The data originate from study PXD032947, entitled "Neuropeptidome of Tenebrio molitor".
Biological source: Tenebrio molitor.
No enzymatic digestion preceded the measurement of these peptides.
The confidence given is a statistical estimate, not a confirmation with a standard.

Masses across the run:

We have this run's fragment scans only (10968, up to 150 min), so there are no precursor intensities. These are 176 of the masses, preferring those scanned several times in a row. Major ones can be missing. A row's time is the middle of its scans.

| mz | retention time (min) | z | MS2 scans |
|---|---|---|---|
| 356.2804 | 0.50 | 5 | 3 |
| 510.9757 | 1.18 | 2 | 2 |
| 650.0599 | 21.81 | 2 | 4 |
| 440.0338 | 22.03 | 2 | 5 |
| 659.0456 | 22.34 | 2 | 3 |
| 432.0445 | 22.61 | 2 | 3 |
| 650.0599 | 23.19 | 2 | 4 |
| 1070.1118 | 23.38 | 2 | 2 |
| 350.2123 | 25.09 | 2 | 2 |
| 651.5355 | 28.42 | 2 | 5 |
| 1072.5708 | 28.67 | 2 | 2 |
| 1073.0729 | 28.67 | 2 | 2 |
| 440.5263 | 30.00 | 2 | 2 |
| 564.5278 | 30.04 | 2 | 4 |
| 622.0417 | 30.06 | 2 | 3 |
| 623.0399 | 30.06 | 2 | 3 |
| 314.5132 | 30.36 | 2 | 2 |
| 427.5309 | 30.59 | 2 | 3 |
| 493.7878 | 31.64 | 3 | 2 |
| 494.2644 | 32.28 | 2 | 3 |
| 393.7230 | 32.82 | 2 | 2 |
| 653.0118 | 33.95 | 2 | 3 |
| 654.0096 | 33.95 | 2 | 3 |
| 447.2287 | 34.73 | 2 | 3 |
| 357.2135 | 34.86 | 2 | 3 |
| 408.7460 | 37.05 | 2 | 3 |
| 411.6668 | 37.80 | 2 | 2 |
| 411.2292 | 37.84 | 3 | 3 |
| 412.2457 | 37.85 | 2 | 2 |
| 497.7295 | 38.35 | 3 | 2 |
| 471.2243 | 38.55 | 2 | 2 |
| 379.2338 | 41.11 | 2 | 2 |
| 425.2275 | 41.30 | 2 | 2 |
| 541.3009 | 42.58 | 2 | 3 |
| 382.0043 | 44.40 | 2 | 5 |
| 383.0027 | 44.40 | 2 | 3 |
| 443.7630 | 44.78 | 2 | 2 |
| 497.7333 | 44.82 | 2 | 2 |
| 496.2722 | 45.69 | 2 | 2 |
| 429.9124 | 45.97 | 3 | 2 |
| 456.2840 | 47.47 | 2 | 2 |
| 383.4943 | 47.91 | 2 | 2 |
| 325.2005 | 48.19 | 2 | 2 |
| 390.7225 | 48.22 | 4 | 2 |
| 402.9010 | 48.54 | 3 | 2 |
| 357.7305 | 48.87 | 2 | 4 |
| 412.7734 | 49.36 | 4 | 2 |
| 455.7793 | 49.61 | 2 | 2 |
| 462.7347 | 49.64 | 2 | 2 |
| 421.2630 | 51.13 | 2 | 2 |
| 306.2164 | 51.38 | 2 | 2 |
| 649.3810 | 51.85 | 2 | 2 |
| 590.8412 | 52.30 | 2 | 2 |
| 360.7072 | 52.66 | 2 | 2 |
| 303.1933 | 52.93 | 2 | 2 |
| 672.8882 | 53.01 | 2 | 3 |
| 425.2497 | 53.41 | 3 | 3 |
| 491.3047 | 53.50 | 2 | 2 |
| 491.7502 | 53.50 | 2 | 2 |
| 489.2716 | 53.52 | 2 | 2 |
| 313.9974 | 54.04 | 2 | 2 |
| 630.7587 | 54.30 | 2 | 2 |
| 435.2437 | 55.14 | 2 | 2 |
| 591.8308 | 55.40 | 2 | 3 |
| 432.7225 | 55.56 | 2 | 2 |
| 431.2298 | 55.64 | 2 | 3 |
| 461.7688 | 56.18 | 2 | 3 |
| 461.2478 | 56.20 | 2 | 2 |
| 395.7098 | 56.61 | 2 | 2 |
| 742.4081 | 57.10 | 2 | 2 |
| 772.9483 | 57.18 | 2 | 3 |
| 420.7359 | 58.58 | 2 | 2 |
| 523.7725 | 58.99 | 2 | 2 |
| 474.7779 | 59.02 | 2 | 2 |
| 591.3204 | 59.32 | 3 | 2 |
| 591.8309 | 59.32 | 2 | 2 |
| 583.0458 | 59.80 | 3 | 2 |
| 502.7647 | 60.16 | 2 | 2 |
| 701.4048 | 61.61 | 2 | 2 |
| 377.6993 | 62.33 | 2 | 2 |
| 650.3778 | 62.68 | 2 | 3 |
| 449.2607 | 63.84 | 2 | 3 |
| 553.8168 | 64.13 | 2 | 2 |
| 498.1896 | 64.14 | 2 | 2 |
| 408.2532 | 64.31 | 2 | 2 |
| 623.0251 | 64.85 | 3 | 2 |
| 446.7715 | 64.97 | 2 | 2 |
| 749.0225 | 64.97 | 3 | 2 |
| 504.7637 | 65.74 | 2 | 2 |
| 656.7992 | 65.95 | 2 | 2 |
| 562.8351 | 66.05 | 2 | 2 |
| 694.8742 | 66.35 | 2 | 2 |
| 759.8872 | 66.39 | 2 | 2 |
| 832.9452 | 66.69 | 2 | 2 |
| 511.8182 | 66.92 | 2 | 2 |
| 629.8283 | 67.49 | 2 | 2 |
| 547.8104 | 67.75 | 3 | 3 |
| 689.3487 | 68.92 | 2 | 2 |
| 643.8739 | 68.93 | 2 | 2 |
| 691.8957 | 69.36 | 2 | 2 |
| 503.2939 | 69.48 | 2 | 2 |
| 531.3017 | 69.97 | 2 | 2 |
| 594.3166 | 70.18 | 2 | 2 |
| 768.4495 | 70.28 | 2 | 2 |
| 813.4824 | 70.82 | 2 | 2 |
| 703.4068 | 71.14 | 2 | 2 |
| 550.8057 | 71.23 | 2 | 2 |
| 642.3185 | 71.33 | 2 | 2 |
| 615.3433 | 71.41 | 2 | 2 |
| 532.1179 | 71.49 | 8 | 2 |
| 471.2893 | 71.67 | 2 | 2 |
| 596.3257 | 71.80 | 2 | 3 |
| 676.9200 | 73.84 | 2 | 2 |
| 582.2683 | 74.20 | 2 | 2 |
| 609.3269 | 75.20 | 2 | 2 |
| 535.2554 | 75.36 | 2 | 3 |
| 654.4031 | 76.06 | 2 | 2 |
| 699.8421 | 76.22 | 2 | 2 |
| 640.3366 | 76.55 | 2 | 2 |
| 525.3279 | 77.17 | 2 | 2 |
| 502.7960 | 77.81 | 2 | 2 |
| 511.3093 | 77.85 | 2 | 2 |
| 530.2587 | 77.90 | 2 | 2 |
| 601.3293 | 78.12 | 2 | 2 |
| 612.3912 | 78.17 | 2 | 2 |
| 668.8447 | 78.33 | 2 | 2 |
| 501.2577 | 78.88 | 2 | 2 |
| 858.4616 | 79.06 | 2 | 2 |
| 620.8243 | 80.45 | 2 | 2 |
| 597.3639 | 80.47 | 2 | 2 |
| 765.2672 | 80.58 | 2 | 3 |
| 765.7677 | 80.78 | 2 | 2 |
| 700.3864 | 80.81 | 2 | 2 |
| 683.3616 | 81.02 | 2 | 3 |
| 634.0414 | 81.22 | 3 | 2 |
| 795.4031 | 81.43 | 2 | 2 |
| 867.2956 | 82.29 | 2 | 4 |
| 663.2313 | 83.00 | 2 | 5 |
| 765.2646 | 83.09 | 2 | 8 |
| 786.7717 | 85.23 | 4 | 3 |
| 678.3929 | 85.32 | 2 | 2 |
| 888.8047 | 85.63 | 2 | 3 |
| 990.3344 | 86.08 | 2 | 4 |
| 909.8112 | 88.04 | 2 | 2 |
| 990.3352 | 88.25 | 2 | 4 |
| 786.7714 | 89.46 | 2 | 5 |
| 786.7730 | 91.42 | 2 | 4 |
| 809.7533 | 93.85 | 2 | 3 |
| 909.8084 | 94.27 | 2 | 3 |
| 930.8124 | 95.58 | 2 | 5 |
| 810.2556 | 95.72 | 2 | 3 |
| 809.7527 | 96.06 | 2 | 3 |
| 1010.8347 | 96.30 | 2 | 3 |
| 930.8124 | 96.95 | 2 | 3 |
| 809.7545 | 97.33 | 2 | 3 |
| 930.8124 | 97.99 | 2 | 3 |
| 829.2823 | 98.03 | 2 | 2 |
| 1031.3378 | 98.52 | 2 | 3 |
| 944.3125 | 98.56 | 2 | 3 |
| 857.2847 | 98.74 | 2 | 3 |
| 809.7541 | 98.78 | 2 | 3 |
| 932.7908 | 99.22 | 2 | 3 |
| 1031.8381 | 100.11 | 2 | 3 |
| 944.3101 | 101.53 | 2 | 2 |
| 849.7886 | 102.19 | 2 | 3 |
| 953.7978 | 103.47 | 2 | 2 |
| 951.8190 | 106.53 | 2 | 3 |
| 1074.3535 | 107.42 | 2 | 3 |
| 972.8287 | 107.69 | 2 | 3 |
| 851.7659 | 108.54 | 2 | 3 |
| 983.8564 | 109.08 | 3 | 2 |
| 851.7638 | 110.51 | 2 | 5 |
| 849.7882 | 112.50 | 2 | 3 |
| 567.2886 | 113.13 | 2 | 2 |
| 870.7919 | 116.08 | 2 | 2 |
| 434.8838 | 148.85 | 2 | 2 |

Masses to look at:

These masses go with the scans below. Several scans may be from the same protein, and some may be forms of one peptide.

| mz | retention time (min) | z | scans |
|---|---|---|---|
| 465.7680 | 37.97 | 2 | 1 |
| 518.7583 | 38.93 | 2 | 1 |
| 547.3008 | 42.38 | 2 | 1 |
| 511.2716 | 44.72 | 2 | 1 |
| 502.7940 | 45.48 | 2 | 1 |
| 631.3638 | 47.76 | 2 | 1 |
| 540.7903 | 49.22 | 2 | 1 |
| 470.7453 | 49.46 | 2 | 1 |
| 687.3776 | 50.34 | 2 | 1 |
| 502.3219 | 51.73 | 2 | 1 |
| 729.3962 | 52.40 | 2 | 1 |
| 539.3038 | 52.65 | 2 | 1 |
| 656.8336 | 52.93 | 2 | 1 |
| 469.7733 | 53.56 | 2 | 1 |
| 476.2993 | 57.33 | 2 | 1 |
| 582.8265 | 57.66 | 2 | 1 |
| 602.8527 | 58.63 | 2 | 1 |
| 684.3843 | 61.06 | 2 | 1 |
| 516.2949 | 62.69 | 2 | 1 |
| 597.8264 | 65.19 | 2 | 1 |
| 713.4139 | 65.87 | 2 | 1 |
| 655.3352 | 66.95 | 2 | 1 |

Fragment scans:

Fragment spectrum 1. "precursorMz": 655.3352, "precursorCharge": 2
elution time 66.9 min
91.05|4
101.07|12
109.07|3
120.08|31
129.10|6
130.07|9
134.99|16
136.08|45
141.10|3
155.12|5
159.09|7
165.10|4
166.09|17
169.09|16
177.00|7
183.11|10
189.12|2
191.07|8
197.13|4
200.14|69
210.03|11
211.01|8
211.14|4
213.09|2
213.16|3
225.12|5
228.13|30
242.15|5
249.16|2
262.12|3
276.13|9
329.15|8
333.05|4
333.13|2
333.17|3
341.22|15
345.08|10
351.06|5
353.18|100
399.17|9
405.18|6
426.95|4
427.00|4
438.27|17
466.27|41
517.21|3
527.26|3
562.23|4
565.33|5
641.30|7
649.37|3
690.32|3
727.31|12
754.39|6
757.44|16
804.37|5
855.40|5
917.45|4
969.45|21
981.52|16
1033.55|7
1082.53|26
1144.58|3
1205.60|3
Fragment assignments:
ion	m/z
y1 +F	166.09
y2 +Y	329.15
y5 +PDW	727.31
y6 +K	855.40
y7 +N	969.45
y8 +I	1082.53
b2 +NL	228.13
b3 +I	341.22
b8	981.52
b9 +Y	1144.58
a2	200.14
int(PD)	213.09
int(PDW)	399.17
int(KPDW)	527.26
int(PDWY)	562.23
imm(F)	120.08
imm(Y)	136.08
imm(W)	159.09
Best match: NLINKPDWYF
Confidence: 95%

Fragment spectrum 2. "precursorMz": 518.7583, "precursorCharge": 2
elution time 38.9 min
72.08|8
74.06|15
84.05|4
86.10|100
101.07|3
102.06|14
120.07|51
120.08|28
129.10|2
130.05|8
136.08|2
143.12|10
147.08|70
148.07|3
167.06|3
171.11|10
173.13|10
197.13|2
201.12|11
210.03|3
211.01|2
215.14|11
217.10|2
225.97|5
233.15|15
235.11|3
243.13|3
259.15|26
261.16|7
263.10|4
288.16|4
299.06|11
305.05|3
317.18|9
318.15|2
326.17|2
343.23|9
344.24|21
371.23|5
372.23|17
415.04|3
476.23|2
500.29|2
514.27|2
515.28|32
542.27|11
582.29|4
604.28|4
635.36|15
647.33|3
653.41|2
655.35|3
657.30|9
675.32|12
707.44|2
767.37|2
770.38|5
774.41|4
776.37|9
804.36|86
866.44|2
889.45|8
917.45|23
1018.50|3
Fragment assignments:
ion	m/z
y1 +T	120.07
y2 +L	233.15
y8	774.41
b2 +FD	263.10
b4 +GR	476.23
b6 +GA	604.28
b7 +A	675.32
b8 +E	804.36
b9 +L	917.45
y1-H2O	102.06
y2-H2O	215.14
a2	235.11
a7	647.33
a8	776.37
a9	889.45
int(EL)	243.13
imm(T)	74.06
imm(E-H2O)	84.05
imm(L/I)	86.10
imm(F)	120.08
Best match: FDGRGAAELT
Confidence: 99%

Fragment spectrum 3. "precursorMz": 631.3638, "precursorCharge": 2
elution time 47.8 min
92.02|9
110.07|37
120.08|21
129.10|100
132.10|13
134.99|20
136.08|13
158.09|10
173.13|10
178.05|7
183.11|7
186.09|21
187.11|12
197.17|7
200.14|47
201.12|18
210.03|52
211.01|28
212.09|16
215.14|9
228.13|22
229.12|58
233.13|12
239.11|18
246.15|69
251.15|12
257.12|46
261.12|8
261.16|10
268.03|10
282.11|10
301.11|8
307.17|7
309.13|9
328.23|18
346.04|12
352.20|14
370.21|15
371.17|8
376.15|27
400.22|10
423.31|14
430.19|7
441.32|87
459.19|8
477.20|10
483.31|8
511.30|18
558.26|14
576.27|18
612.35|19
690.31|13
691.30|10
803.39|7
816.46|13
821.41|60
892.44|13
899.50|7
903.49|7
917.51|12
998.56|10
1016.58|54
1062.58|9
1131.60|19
Fragment assignments:
ion	m/z
y1 +L	132.10
y2 +N	246.15
y7	821.41
y9 +KI	1062.58
b2 +AK	200.14
b3 +K	328.23
b4 +I	441.32
b7 +PYD	816.46
b8 +T	917.51
b9 +V	1016.58
y2-H2O	228.13
y2-NH3	229.12
y7-H2O	803.39
b2-NH3	183.11
b4-H2O	423.31
b7-NH3++	400.22
b8-H2O	899.50
b9-H2O	998.56
int(PYD)	376.15
int(DTVN)	430.19
int(PYDT)	477.20
int(PYDTV)	576.27
int(PYDTVN)	690.31
imm(Y)	136.08
Best match: AKKIPYDTVNL
Confidence: 99%

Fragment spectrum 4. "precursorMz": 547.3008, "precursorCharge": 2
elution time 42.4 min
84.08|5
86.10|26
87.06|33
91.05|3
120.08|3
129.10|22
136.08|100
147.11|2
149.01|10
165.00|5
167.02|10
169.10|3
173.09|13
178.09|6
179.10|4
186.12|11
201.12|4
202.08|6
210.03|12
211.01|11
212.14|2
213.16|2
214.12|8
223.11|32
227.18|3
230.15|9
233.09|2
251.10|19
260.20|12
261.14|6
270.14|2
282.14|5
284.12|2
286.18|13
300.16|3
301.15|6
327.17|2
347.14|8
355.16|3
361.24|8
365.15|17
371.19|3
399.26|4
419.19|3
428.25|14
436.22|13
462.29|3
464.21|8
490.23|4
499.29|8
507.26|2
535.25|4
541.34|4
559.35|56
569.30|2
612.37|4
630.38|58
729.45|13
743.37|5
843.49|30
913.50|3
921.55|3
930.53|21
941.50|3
Fragment assignments:
ion	m/z
y2 +KL	260.20
y3 +T	361.24
y4 +T	462.29
y5 +P	559.35
y6 +A	630.38
y7 +V	729.45
y8 +N	843.49
y9 +S	930.53
b2 +YS	251.10
b3 +N	365.15
b4 +V	464.21
b5 +A	535.25
y5-H2O	541.34
y6-H2O	612.37
y9-NH3	913.50
b2-H2O	233.09
b3-H2O	347.14
a2	223.11
a4	436.22
a5	507.26
int(AP)	169.10
int(NV-CO)	186.12
int(SN)	202.08
int(TK-H2O)	212.14
int(NV)	214.12
int(TK)	230.15
int(APT)	270.14
int(PTT-H2O)	282.14
int(PTT)	300.16
int(SNV)	301.15
int(APTT)	371.19
int(PTTK)	428.25
imm(K-NH3)	84.08
imm(L/I)	86.10
imm(N)	87.06
imm(Y)	136.08
Best match: YSNVAPTTKL
Confidence: 99%

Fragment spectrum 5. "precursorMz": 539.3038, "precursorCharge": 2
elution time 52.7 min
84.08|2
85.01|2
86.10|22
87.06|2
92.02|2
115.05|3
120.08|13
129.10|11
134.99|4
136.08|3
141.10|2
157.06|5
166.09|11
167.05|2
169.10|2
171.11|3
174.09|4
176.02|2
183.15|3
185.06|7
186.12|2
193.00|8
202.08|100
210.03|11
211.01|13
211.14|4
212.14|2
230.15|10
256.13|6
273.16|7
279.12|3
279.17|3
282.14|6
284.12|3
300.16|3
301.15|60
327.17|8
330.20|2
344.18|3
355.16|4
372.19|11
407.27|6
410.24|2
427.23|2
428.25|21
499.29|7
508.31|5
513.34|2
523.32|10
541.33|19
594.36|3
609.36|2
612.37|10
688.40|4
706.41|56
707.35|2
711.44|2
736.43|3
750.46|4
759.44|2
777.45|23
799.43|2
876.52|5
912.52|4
Fragment assignments:
ion	m/z
y1 +F	166.09
y2 +L	279.17
y3 +K	407.27
y4 +T	508.31
y5 +T	609.36
y6 +P	706.41
y7 +A	777.45
y8 +V	876.52
b2 +SN	202.08
b3 +V	301.15
b4 +A	372.19
b8	799.43
b9 +L	912.52
y6-H2O	688.40
y7-H2O	759.44
b2-NH3	185.06
b3-NH3	284.12
b4-NH3	355.16
a2	174.09
a3	273.16
int(AP-CO)	141.10
int(AP)	169.10
int(VA)	171.11
int(TK-H2O)	212.14
int(TK)	230.15
int(PTT-H2O)	282.14
int(PTT)	300.16
int(PTTK)	428.25
int(PTTKL)	541.33
imm(K-NH3)	84.08
imm(L/I)	86.10
imm(N)	87.06
imm(F)	120.08
Best match: SNVAPTTKLF
Confidence: 99%

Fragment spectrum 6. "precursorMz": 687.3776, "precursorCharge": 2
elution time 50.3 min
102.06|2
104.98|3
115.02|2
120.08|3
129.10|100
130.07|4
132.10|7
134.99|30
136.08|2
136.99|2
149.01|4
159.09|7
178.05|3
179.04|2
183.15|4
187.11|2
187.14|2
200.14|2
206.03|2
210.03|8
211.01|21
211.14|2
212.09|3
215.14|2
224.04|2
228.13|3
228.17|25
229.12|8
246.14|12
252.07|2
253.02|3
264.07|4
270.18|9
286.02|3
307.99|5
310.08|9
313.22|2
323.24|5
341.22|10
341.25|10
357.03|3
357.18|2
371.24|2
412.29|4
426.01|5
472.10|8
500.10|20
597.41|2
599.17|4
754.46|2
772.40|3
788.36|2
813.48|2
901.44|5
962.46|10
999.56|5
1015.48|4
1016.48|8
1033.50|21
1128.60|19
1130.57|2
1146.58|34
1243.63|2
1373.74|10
Fragment assignments:
ion	m/z
y1 +L	132.10
y2 +N	246.14
y8	962.46
y9 +A	1033.50
y10 +L	1146.58
b2 +VK	228.17
b3 +L	341.25
b4 +A	412.29
b6 +GK	597.41
b8 +DT	813.48
b9 +W	999.56
b10 +E	1128.60
y2-H2O	228.13
y2-NH3	229.12
y3-H2O	357.18
y9-H2O	1015.48
y9-NH3	1016.48
b2-NH3	211.14
b3-H2O	323.24
p	1373.74
int(KLA)	313.22
imm(E)	102.06
imm(W)	159.09
Best match: VKLAGKDTWENL
Confidence: 99%

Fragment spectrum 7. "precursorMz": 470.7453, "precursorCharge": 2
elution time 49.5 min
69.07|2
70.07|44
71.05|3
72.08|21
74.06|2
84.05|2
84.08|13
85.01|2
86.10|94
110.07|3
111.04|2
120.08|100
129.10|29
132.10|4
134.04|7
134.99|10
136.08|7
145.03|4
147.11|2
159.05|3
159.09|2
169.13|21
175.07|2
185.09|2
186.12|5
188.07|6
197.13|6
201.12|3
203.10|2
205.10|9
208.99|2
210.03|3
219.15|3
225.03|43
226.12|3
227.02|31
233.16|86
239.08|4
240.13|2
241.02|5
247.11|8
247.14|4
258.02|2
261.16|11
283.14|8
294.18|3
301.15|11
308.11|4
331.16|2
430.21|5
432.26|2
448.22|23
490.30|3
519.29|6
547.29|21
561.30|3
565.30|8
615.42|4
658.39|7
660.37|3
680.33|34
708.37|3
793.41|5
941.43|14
Fragment assignments:
ion	m/z
y1 +D	134.04
y5	565.30
y6 +D	680.33
y7 +I	793.41
b2 +FI	261.16
b5 +DGK	561.30
b6 +F	708.37
y5-H2O	547.29
a2	233.16
int(GK)	186.12
int(FV-CO)	219.15
int(FV)	247.14
int(DGK)	301.15
int(GKFV)	432.26
int(DGKF)	448.22
imm(V)	72.08
imm(K-NH3)	84.08
imm(L/I)	86.10
imm(F)	120.08
Best match: FIDGKFVD
Confidence: 99%

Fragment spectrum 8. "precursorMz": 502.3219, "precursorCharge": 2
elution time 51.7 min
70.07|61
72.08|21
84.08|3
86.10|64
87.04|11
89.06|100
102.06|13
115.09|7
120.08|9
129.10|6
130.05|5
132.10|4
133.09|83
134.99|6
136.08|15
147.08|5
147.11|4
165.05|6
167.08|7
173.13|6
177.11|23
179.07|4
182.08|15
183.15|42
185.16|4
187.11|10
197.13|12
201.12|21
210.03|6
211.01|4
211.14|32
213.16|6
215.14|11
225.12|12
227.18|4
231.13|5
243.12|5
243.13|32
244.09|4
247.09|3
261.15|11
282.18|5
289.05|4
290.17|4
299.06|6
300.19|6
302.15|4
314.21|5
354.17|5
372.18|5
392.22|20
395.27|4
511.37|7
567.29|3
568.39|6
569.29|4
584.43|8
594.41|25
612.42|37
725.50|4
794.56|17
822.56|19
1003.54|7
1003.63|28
Fragment assignments:
ion	m/z
y1 +Y	182.08
y3 +PI	392.22
b4	511.37
b5 +T	612.42
b7 +PI	822.56
b5-H2O	594.41
a5	584.43
a7	794.56
p	1003.63
imm(P)	70.07
imm(K-NH3)	84.08
imm(L/I)	86.10
imm(Y)	136.08
Best match: RLKLTPIY
Confidence: 55%

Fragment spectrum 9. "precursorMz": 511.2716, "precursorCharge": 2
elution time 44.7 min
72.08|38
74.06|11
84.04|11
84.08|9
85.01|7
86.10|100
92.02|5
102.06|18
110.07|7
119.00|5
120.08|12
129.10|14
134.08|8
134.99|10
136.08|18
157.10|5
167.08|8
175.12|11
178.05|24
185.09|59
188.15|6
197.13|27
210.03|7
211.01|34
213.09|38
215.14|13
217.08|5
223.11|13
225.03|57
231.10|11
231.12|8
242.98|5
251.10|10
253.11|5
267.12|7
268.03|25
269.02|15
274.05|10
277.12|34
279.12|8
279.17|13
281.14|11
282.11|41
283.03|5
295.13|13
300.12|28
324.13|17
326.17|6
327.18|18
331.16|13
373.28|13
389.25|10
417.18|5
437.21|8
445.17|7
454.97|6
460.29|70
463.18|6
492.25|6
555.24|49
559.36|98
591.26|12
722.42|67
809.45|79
Fragment assignments:
ion	m/z
y1 +R	175.12
y3 +TL	389.25
y4 +A	460.29
y5 +V	559.36
y6 +Y	722.42
y7 +S	809.45
b2 +DP	213.09
b3 +S	300.12
b4 +Y	463.18
b3-H2O	282.11
b4-H2O	445.17
a2	185.09
int(TL-H2O)	197.13
int(TL)	215.14
int(SY-CO)	223.11
int(SY)	251.10
imm(V)	72.08
imm(T)	74.06
imm(L/I)	86.10
imm(Y)	136.08
Best match: DPSYVATLR
Confidence: 99%

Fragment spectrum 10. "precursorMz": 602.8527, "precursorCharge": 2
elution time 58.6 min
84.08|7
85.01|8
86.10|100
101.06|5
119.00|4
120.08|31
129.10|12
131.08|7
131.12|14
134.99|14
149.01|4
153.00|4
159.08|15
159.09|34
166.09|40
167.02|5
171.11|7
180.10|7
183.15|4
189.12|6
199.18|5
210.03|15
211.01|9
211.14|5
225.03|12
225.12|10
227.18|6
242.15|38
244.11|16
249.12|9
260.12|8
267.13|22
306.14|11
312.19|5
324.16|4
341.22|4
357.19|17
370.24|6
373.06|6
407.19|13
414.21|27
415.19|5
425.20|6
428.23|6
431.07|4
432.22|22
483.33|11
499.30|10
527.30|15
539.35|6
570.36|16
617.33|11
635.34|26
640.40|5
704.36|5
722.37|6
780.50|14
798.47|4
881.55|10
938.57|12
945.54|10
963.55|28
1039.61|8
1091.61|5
Fragment assignments:
ion	m/z
y1 +F	166.09
y2 +T	267.13
y3 +G	324.16
y4 +T	425.20
y6 +PL	635.34
y7 +S	722.37
y9 +KI	963.55
y10 +Q	1091.61
b2 +IQ	242.15
b3 +K	370.24
b4 +I	483.33
b5 +S	570.36
b7 +PL	780.50
b8 +T	881.55
b9 +G	938.57
b10 +T	1039.61
y2-H2O	249.12
y3-H2O	306.14
y4-H2O	407.19
y6-H2O	617.33
y7-H2O	704.36
y9-H2O	945.54
b2-NH3	225.12
int(TG-CO)	131.08
int(TG)	159.08
int(PL-CO)	183.15
int(PL)	211.14
int(TGT)	260.12
int(PLT)	312.19
imm(K-NH3)	84.08
imm(L/I)	86.10
imm(F)	120.08
Best match: IQKISPLTGTF
Confidence: 99%

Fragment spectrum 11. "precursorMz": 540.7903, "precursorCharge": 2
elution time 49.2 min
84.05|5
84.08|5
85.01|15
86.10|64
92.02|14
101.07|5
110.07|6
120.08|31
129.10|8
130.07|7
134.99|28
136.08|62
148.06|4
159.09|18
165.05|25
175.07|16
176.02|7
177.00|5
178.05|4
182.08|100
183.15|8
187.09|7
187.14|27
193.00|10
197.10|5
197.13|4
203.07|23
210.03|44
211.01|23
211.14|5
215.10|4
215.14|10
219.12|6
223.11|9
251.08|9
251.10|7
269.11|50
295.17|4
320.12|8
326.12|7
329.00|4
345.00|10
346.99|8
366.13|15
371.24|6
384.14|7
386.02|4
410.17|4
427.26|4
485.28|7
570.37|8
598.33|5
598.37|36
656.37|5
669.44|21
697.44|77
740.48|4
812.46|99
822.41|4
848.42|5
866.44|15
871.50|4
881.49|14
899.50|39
Fragment assignments:
ion	m/z
y1 +Y	182.08
y2 +S	269.11
y3 +D	384.14
y7	866.44
b2 +TI	215.14
b3 +R	371.24
b4 +N	485.28
b5 +L	598.37
b6 +V	697.44
b7 +D	812.46
b8 +S	899.50
y2-H2O	251.10
y3-H2O	366.13
y7-H2O	848.42
b2-H2O	197.13
b8-H2O	881.49
a2	187.14
a5	570.37
a6	669.44
a8	871.50
int(DS-CO)	175.07
int(DS)	203.07
int(VD)	215.10
imm(L/I)	86.10
imm(Y)	136.08
Best match: TIRNLVDSY
Confidence: 99%

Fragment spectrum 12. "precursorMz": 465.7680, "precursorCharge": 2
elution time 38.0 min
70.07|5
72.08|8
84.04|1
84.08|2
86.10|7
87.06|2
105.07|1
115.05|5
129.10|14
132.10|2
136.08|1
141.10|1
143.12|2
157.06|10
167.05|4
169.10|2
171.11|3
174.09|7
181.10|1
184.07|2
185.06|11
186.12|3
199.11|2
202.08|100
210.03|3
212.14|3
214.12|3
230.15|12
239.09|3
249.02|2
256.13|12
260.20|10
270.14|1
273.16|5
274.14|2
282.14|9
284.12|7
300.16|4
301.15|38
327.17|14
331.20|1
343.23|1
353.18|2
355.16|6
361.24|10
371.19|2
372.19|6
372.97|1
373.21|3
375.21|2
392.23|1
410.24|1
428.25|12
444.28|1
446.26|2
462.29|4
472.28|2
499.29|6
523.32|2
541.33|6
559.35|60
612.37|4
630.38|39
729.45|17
Relative to scan 5, the neutral mass is about 147.07 Da lighter. Recurring here: that scan's b2, b3 and b4. Moved by the same mass: that scan's y2 to 132.10 (y1 here), y3 to 260.20 (y2 here), y4 to 361.24 (y3 here), y5 to 462.29 (y4 here), y6 to 559.35 (y5 here).
Fragment assignments:
ion	m/z
y1 +L	132.10
y2 +K	260.20
y3 +T	361.24
y4 +T	462.29
y5 +P	559.35
y6 +A	630.38
y7 +V	729.45
b2 +SN	202.08
b3 +V	301.15
b4 +A	372.19
y3-H2O	343.23
y4-H2O	444.28
y5-H2O	541.33
y6-H2O	612.37
b2-H2O	184.07
b2-NH3	185.06
b3-NH3	284.12
b4-NH3	355.16
a2	174.09
a3	273.16
int(AP-CO)	141.10
int(VA-CO)	143.12
int(AP)	169.10
int(VA)	171.11
int(PT-H2O)	181.10
int(NV-CO)	186.12
int(PT)	199.11
int(TK-H2O)	212.14
int(NV)	214.12
int(TK)	230.15
int(APT)	270.14
int(PTT-H2O)	282.14
int(PTT)	300.16
int(TTK)	331.20
int(APTT)	371.19
int(PTTK)	428.25
imm(P)	70.07
imm(V)	72.08
imm(K-NH3)	84.08
imm(L/I)	86.10
imm(N)	87.06
Best match: SNVAPTTKL
Confidence: 99%

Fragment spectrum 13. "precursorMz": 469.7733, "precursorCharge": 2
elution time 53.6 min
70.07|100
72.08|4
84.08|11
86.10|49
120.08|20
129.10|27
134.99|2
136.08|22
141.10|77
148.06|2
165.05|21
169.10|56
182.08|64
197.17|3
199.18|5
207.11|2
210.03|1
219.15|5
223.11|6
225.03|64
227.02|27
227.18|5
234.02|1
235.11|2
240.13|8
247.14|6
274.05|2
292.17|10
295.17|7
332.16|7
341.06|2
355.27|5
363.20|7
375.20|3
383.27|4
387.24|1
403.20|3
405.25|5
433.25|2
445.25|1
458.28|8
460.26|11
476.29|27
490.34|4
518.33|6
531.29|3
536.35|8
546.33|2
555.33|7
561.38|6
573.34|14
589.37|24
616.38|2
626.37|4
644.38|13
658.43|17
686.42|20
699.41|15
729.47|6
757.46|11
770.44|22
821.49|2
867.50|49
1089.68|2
Fragment assignments:
ion	m/z
y1 +Y	182.08
y2 +I	295.17
y4 +KL	536.35
y5 +Y	699.41
y6 +A	770.44
y7 +P	867.50
b2 +AP	169.10
b3 +A	240.13
b4 +Y	403.20
b5 +K	531.29
b6 +L	644.38
b7 +I	757.46
y4-H2O	518.33
b6-H2O	626.37
a2	141.10
a4	375.20
a6	616.38
a7	729.47
int(LI-CO)	199.18
int(AY-CO)	207.11
int(LI)	227.18
int(AY)	235.11
int(YK)	292.17
int(PAY)	332.16
int(KLI)	355.27
int(AYK)	363.20
int(YKL)	405.25
int(PAYK)	460.26
int(AYKL)	476.29
int(PAYKL)	573.34
int(PAYKLI)	686.42
imm(P)	70.07
imm(K-NH3)	84.08
imm(L/I)	86.10
imm(Y)	136.08
Best match: APAYKLIY
Confidence: 99%

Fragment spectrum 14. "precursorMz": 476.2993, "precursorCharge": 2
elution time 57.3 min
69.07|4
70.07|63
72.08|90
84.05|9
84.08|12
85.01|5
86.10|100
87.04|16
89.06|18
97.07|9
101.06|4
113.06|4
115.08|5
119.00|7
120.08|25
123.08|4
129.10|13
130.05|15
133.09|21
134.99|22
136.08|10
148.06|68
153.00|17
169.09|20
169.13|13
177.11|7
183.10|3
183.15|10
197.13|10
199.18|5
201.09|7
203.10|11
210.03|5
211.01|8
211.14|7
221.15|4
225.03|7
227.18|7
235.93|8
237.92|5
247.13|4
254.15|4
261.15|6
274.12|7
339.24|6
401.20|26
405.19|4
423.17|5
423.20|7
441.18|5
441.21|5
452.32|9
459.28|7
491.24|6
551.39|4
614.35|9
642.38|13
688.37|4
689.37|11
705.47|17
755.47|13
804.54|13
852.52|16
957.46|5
Fragment assignments:
ion	m/z
y1 +E	148.06
y2 +V	247.13
y4 +PG	401.20
y6 +KI	642.38
y7 +I	755.47
y8 +P	852.52
b2 +VP	197.13
b5 +IKI	551.39
b7 +PG	705.47
b8 +V	804.54
y1-H2O	130.05
b4-NH3++	211.14
a2	169.13
int(PGV)	254.15
int(PIK)	339.24
int(PIKI)	452.32
imm(P)	70.07
imm(V)	72.08
imm(E-H2O)	84.05
imm(K-NH3)	84.08
imm(L/I)	86.10
Best match: VPIKIPGVE
Confidence: 99%

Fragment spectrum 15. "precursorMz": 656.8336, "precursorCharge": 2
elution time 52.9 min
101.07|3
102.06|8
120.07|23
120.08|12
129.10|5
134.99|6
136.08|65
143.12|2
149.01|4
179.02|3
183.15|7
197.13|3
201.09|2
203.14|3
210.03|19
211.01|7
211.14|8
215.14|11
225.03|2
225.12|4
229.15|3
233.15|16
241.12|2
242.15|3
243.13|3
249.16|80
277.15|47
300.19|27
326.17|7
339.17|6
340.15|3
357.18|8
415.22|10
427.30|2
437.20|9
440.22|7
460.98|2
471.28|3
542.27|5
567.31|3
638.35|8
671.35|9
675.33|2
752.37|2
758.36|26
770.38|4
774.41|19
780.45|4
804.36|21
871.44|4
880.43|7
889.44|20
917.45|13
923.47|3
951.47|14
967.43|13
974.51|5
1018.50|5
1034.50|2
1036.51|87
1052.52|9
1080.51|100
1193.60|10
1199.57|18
Relative to scan 2, this peptide measures about 276.15 Da heavier. Shared peaks include that scan's y1, y2 and y8. Moved by the same mass: scan 2's b4 to 752.37 (b6 here), b6 to 880.43 (b8 here), b7 to 951.47 (b9 here), b8 to 1080.51 (b10 here), b9 to 1193.60 (b11 here).
Fragment assignments:
ion	m/z
y1 +T	120.07
y2 +L	233.15
y8	774.41
y9 +D	889.44
y10 +F	1036.51
y11 +Y	1199.57
b2 +IY	277.15
b6	752.37
b8 +GA	880.43
b9 +A	951.47
b10 +E	1080.51
b11 +L	1193.60
y1-H2O	102.06
y2-H2O	215.14
y4-H2O	415.22
y10-H2O	1018.50
a2	249.16
a9	923.47
a10	1052.52
int(AE)	201.09
int(EL-H2O)	225.12
int(EL)	243.13
imm(F)	120.08
imm(Y)	136.08
Best match: IYFDGRGAAELT
Confidence: 99%

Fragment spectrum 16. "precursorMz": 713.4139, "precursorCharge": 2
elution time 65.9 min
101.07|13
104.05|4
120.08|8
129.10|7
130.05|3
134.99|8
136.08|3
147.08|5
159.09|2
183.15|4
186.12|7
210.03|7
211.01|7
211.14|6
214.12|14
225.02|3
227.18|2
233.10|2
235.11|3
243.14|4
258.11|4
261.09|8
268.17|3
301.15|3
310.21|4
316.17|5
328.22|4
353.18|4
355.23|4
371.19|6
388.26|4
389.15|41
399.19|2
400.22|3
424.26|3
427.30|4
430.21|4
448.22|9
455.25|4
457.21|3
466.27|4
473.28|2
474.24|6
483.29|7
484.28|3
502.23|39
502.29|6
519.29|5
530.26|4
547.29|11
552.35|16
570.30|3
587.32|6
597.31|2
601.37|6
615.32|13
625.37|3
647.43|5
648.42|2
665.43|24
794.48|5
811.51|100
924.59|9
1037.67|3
Fragment assignments:
ion	m/z
y1 +Q	147.08
y3 +KL	388.26
y4 +N	502.29
y5 +V	601.37
y7 +PI	811.51
y8 +I	924.59
y9 +L	1037.67
b2 +ME	261.09
b3 +Q	389.15
b4 +L	502.23
b5 +I	615.32
y1-NH3	130.05
y7-NH3	794.48
b5-H2O	597.31
a2	233.10
a4	474.24
a5	587.32
int(IP-CO)	183.15
int(VN-CO)	186.12
int(IP)	211.14
int(VN)	214.12
int(LI)	227.18
int(NK)	243.14
int(EQ)	258.11
int(PIV)	310.21
int(EQL-H2O)	353.18
int(QLI)	355.23
int(EQL)	371.19
int(PIVN)	424.26
int(EQLI)	484.28
int(PIVNK)	552.35
int(PIVNKL)	665.43
imm(Q)	101.07
imm(M)	104.05
Best match: MEQLIPIVNKLQ
Confidence: 99%

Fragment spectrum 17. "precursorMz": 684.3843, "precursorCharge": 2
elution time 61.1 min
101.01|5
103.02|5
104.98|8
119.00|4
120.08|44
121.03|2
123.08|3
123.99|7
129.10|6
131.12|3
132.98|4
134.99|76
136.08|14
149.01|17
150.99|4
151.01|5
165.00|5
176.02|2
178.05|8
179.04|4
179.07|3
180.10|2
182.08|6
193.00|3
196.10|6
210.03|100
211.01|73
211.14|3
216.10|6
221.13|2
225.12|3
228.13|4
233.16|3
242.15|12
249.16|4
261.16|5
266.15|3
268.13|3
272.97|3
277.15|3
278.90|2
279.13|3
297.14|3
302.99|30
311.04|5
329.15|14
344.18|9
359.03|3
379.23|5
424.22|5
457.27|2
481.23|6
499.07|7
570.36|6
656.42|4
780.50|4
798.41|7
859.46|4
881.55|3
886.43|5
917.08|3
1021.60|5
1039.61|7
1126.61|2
Relative to scan 10, this peptide measures about 163.06 Da heavier. The peaks in common include scan 10's b2, b5, b7, b8 and b10. Moved by the same mass: that scan's y1 to 329.15 (y2 here), y6 to 798.41 (y7 here), y9 to 1126.61 (y10 here).
Fragment assignments:
ion	m/z
y1 +Y	182.08
y2 +F	329.15
y7	798.41
y10 +KIS	1126.61
b2 +IQ	242.15
b5 +KIS	570.36
b7 +PL	780.50
b8 +T	881.55
b10 +GT	1039.61
b2-NH3	225.12
b10-H2O	1021.60
imm(F)	120.08
imm(Y)	136.08
Best match: IQKISPLTGTFY
Confidence: 99%

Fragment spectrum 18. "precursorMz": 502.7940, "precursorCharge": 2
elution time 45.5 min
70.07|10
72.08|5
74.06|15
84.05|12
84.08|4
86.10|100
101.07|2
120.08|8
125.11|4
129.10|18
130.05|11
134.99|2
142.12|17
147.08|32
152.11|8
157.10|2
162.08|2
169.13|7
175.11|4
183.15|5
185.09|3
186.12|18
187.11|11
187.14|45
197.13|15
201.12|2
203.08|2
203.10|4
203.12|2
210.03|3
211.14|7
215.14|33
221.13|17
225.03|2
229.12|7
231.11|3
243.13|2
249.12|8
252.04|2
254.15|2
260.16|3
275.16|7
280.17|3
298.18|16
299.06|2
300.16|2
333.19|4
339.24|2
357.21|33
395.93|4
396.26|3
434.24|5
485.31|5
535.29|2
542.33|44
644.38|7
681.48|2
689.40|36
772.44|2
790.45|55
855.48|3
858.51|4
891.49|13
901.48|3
Fragment assignments:
ion	m/z
y1 +Q	147.08
y2 +I	260.16
y3 +P	357.21
y4 +K	485.31
y5 +G	542.33
y6 +F	689.40
y7 +T	790.45
y8 +T	891.49
b2 +LT	215.14
b8	858.51
y1-NH3	130.05
y2-NH3	243.13
y7-H2O	772.44
b2-H2O	197.13
b3-H2O	298.18
a2	187.14
int(TT-CO)	175.11
int(PI-CO)	183.15
int(TT-H2O)	185.09
int(GK)	186.12
int(TT)	203.10
int(PI)	211.14
int(TF-CO)	221.13
int(TF-H2O)	231.11
int(TF)	249.12
int(FGK)	333.19
int(KPI)	339.24
int(GKPI)	396.26
int(TFGK)	434.24
imm(P)	70.07
imm(T)	74.06
imm(Q-NH3)	84.05
imm(K-NH3)	84.08
imm(L/I)	86.10
imm(Q)	101.07
imm(F)	120.08
Best match: LTTFGKPIQ
Confidence: 99%

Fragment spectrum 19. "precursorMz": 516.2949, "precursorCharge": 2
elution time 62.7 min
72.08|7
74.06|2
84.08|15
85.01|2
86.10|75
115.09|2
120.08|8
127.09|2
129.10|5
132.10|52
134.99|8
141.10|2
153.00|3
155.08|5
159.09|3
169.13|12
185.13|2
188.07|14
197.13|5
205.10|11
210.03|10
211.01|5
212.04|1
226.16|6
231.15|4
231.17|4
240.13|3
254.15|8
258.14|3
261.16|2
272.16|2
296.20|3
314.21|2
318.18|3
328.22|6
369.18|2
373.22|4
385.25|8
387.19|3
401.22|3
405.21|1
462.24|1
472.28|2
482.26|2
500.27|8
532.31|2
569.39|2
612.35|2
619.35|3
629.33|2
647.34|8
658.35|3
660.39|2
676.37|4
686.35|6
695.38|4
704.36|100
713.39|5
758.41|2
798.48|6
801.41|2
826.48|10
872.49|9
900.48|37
Fragment assignments:
ion	m/z
y1 +L	132.10
y2 +V	231.17
y3 +P	328.22
y4 +G	385.25
y5 +F	532.31
b2 +KE	258.14
b3 +E	387.19
b4 +I	500.27
b5 +F	647.34
b6 +G	704.36
b7 +P	801.41
b8 +V	900.48
b2-H2O	240.13
b3-H2O	369.18
b4-H2O	482.26
b5-H2O	629.33
b6-H2O	686.35
a4	472.28
a5	619.35
a6	676.37
a8	872.49
int(GP-CO)	127.09
int(GP)	155.08
int(PV-CO)	169.13
int(PV)	197.13
int(FG)	205.10
int(GPV)	254.15
int(IF)	261.16
int(IFG)	318.18
int(FGPV)	401.22
imm(V)	72.08
imm(K-NH3)	84.08
imm(L/I)	86.10
imm(F)	120.08
Best match: KEEIFGPVL
Confidence: 99%

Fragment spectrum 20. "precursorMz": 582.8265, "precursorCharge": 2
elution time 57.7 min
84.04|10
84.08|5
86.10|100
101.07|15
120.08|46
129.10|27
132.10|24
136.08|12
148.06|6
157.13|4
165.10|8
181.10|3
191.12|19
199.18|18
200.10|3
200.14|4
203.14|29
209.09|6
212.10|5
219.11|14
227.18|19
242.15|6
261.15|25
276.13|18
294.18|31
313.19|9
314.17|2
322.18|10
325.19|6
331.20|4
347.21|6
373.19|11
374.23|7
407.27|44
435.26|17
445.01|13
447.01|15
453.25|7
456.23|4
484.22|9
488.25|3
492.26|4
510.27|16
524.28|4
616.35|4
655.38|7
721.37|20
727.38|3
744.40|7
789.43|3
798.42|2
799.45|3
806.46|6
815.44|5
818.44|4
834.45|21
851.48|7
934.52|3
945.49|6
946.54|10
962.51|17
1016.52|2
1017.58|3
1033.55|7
Fragment assignments:
ion	m/z
y1 +L	132.10
y2 +A	203.14
y3 +Q	331.20
y6 +PNL	655.38
y7 +Y	818.44
y8 +K	946.54
y9 +A	1017.58
b2 +FA	219.11
b3 +K	347.21
b4 +Y	510.27
b6 +PN	721.37
b7 +L	834.45
b8 +Q	962.51
b9 +A	1033.55
y3-H2O	313.19
y3-NH3	314.17
b4-H2O	492.26
b8-NH3	945.49
b9-NH3	1016.52
a2	191.12
a7	806.46
a8	934.52
int(QA)	200.10
int(AK)	200.14
int(PN)	212.10
int(LQ)	242.15
int(PNL)	325.19
int(PNLQ)	453.25
int(YPNL)	488.25
int(PNLQA)	524.28
imm(Q-NH3)	84.04
imm(K-NH3)	84.08
imm(L/I)	86.10
imm(Q)	101.07
imm(F)	120.08
imm(Y)	136.08
Best match: FAKYPNLQAL
Confidence: 99%

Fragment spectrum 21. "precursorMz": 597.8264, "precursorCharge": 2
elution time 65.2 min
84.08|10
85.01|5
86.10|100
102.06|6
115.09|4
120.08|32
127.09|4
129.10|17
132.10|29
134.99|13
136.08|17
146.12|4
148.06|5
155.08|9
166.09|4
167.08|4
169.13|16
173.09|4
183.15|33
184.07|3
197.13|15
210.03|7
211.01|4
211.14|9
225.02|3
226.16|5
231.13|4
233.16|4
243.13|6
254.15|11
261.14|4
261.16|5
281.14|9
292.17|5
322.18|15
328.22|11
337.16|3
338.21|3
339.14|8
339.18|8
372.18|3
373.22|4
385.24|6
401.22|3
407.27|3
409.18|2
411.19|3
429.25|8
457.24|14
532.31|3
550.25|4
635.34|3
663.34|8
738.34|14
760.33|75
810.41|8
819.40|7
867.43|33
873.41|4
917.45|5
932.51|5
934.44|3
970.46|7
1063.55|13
Compared with scan 19, the neutral mass is about 163.06 Da heavier. Recurring here: scan 19's y1, y3, y4 and y5. Shifted by that mass: scan 19's b3 to 550.25 (b4 here), b4 to 663.34 (b5 here), b5 to 810.41 (b6 here), b6 to 867.43 (b7 here), b8 to 1063.55 (b9 here).
Fragment assignments:
ion	m/z
y1 +L	132.10
y3 +PV	328.22
y4 +G	385.24
y5 +F	532.31
b2 +YK	292.17
b4 +EE	550.25
b5 +I	663.34
b6 +F	810.41
b7 +G	867.43
b9 +PV	1063.55
a5	635.34
int(GPV)	254.15
int(EEI)	372.18
int(FGPV)	401.22
imm(K-NH3)	84.08
imm(L/I)	86.10
imm(E)	102.06
imm(F)	120.08
imm(Y)	136.08
Best match: YKEEIFGPVL
Confidence: 99%

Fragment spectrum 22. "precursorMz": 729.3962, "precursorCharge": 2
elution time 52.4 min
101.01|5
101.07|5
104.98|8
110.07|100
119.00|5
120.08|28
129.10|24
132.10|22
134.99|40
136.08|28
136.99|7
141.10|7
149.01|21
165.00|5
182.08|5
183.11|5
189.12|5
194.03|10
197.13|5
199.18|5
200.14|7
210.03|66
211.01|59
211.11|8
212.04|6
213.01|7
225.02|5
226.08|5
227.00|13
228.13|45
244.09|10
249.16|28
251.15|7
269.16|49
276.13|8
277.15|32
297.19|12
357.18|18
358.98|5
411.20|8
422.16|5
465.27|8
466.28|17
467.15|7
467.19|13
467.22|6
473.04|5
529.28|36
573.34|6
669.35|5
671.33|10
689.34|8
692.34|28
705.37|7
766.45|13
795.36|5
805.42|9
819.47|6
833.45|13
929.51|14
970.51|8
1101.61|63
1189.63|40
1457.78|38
Fragment assignments:
ion	m/z
y1 +L	132.10
y2 +H	269.16
y4 +PY	529.28
y5 +Y	692.34
y6 +I	805.42
y9 +PAK	1101.61
b2 +IN	228.13
b3 +E	357.18
b7	766.45
b8 +Y	929.51
b10 +PY	1189.63
y2-H2O	251.15
b2-NH3	211.11
a2	200.14
p	1457.78
int(NE-H2O)	226.08
int(NE)	244.09
int(IY-CO)	249.16
int(IY)	277.15
int(PAK)	297.19
int(PAKIY)	573.34
imm(H)	110.07
imm(Y)	136.08
Best match: INEPAKIYPYHL
Confidence: 99%

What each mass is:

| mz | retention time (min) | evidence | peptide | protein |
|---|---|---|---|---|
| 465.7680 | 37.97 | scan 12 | SNVAPTTKL | Probable methylmalonate-semialdehyde/malonate-semialdehyde dehydrogenase [acylating], mitochondrial (A0A8J6H7I0) |
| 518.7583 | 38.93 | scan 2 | FDGRGAAELT | NEDD8 carrier protein (A0A8J6H9W8) |
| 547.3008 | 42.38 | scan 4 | YSNVAPTTKL | Probable methylmalonate-semialdehyde/malonate-semialdehyde dehydrogenase [acylating], mitochondrial (A0A8J6H7I0) |
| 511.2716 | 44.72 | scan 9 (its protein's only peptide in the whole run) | DPSYVATLR | Mothers against decapentaplegic homolog (A0A8J6HRH8) (rests on one peptide) |
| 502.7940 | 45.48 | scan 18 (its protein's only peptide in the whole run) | LTTFGKPIQ | G-protein coupled receptors family 1 profile domain-containing protein (A0A8J6HI08) (rests on one peptide) |
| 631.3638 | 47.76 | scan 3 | AKKIPYDTVNL | 2-(3-amino-3-carboxypropyl)histidine synthase subunit 1 (A0A8J6L7H7) |
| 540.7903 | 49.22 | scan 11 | TIRNLVDSY | Dynamin (A0A8J6HCC3) |
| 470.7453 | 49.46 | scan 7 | FIDGKFVD | Probable methylmalonate-semialdehyde/malonate-semialdehyde dehydrogenase [acylating], mitochondrial (A0A8J6H7I0) |
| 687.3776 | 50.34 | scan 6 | VKLAGKDTWENL | NEDD8 carrier protein (A0A8J6H9W8) |
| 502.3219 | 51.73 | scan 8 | RLKLTPIY (uncertain) | NEDD8 carrier protein (A0A8J6H9W8), if the peptide is right |
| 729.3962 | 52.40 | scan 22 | INEPAKIYPYHL | LIM zinc-binding domain-containing protein (A0A8J6HMV7) |
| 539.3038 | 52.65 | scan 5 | SNVAPTTKLF | Probable methylmalonate-semialdehyde/malonate-semialdehyde dehydrogenase [acylating], mitochondrial (A0A8J6H7I0) |
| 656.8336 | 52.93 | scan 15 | IYFDGRGAAELT | NEDD8 carrier protein (A0A8J6H9W8) |
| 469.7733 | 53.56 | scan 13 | APAYKLIY | NEDD8 carrier protein (A0A8J6H9W8) |
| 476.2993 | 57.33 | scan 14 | VPIKIPGVE | DNA sliding clamp PCNA (A0A8J6HB18) |
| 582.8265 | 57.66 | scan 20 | FAKYPNLQAL | a variant or close relative of NEDD8 carrier protein (A0A8J6H9W8) |
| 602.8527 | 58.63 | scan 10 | IQKISPLTGTF | 2-(3-amino-3-carboxypropyl)histidine synthase subunit 1 (A0A8J6L7H7) |
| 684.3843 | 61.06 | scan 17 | IQKISPLTGTFY | 2-(3-amino-3-carboxypropyl)histidine synthase subunit 1 (A0A8J6L7H7) |
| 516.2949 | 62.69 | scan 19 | KEEIFGPVL | Probable methylmalonate-semialdehyde/malonate-semialdehyde dehydrogenase [acylating], mitochondrial (A0A8J6H7I0) |
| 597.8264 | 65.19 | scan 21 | YKEEIFGPVL | Probable methylmalonate-semialdehyde/malonate-semialdehyde dehydrogenase [acylating], mitochondrial (A0A8J6H7I0) |
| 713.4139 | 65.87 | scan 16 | MEQLIPIVNKLQ | Dynamin (A0A8J6HCC3) |
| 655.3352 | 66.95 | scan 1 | NLINKPDWYF | 2-(3-amino-3-carboxypropyl)histidine synthase subunit 1 (A0A8J6L7H7) |

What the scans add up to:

- Scans 1, 3, 10 and 17: 4 peptides of 2-(3-amino-3-carboxypropyl)histidine synthase subunit 1 (GEV33_009815, A0A8J6L7H7). These scans cover residues 2481-2501 and 2553-2564 of its 3483 residues.
- Scans 2, 6, 13, 15 and 20: 5 peptides of NEDD8 carrier protein (GEV33_012098, A0A8J6H9W8) or of its close relatives. Scan 8 may belong here too.
- Scans 4, 5, 7, 12, 19 and 21: 6 peptides of Probable methylmalonate-semialdehyde/malonate-semialdehyde dehydrogenase [acylating], mitochondrial (GEV33_009375, A0A8J6H7I0). These scans cover residues 341-358 and 722-731 of its 1267 residues.
- Scans 11 and 16: 2 peptides of Dynamin (GEV33_011157, A0A8J6HCC3). These scans cover residues 233-244 and 892-900 of its 1114 residues.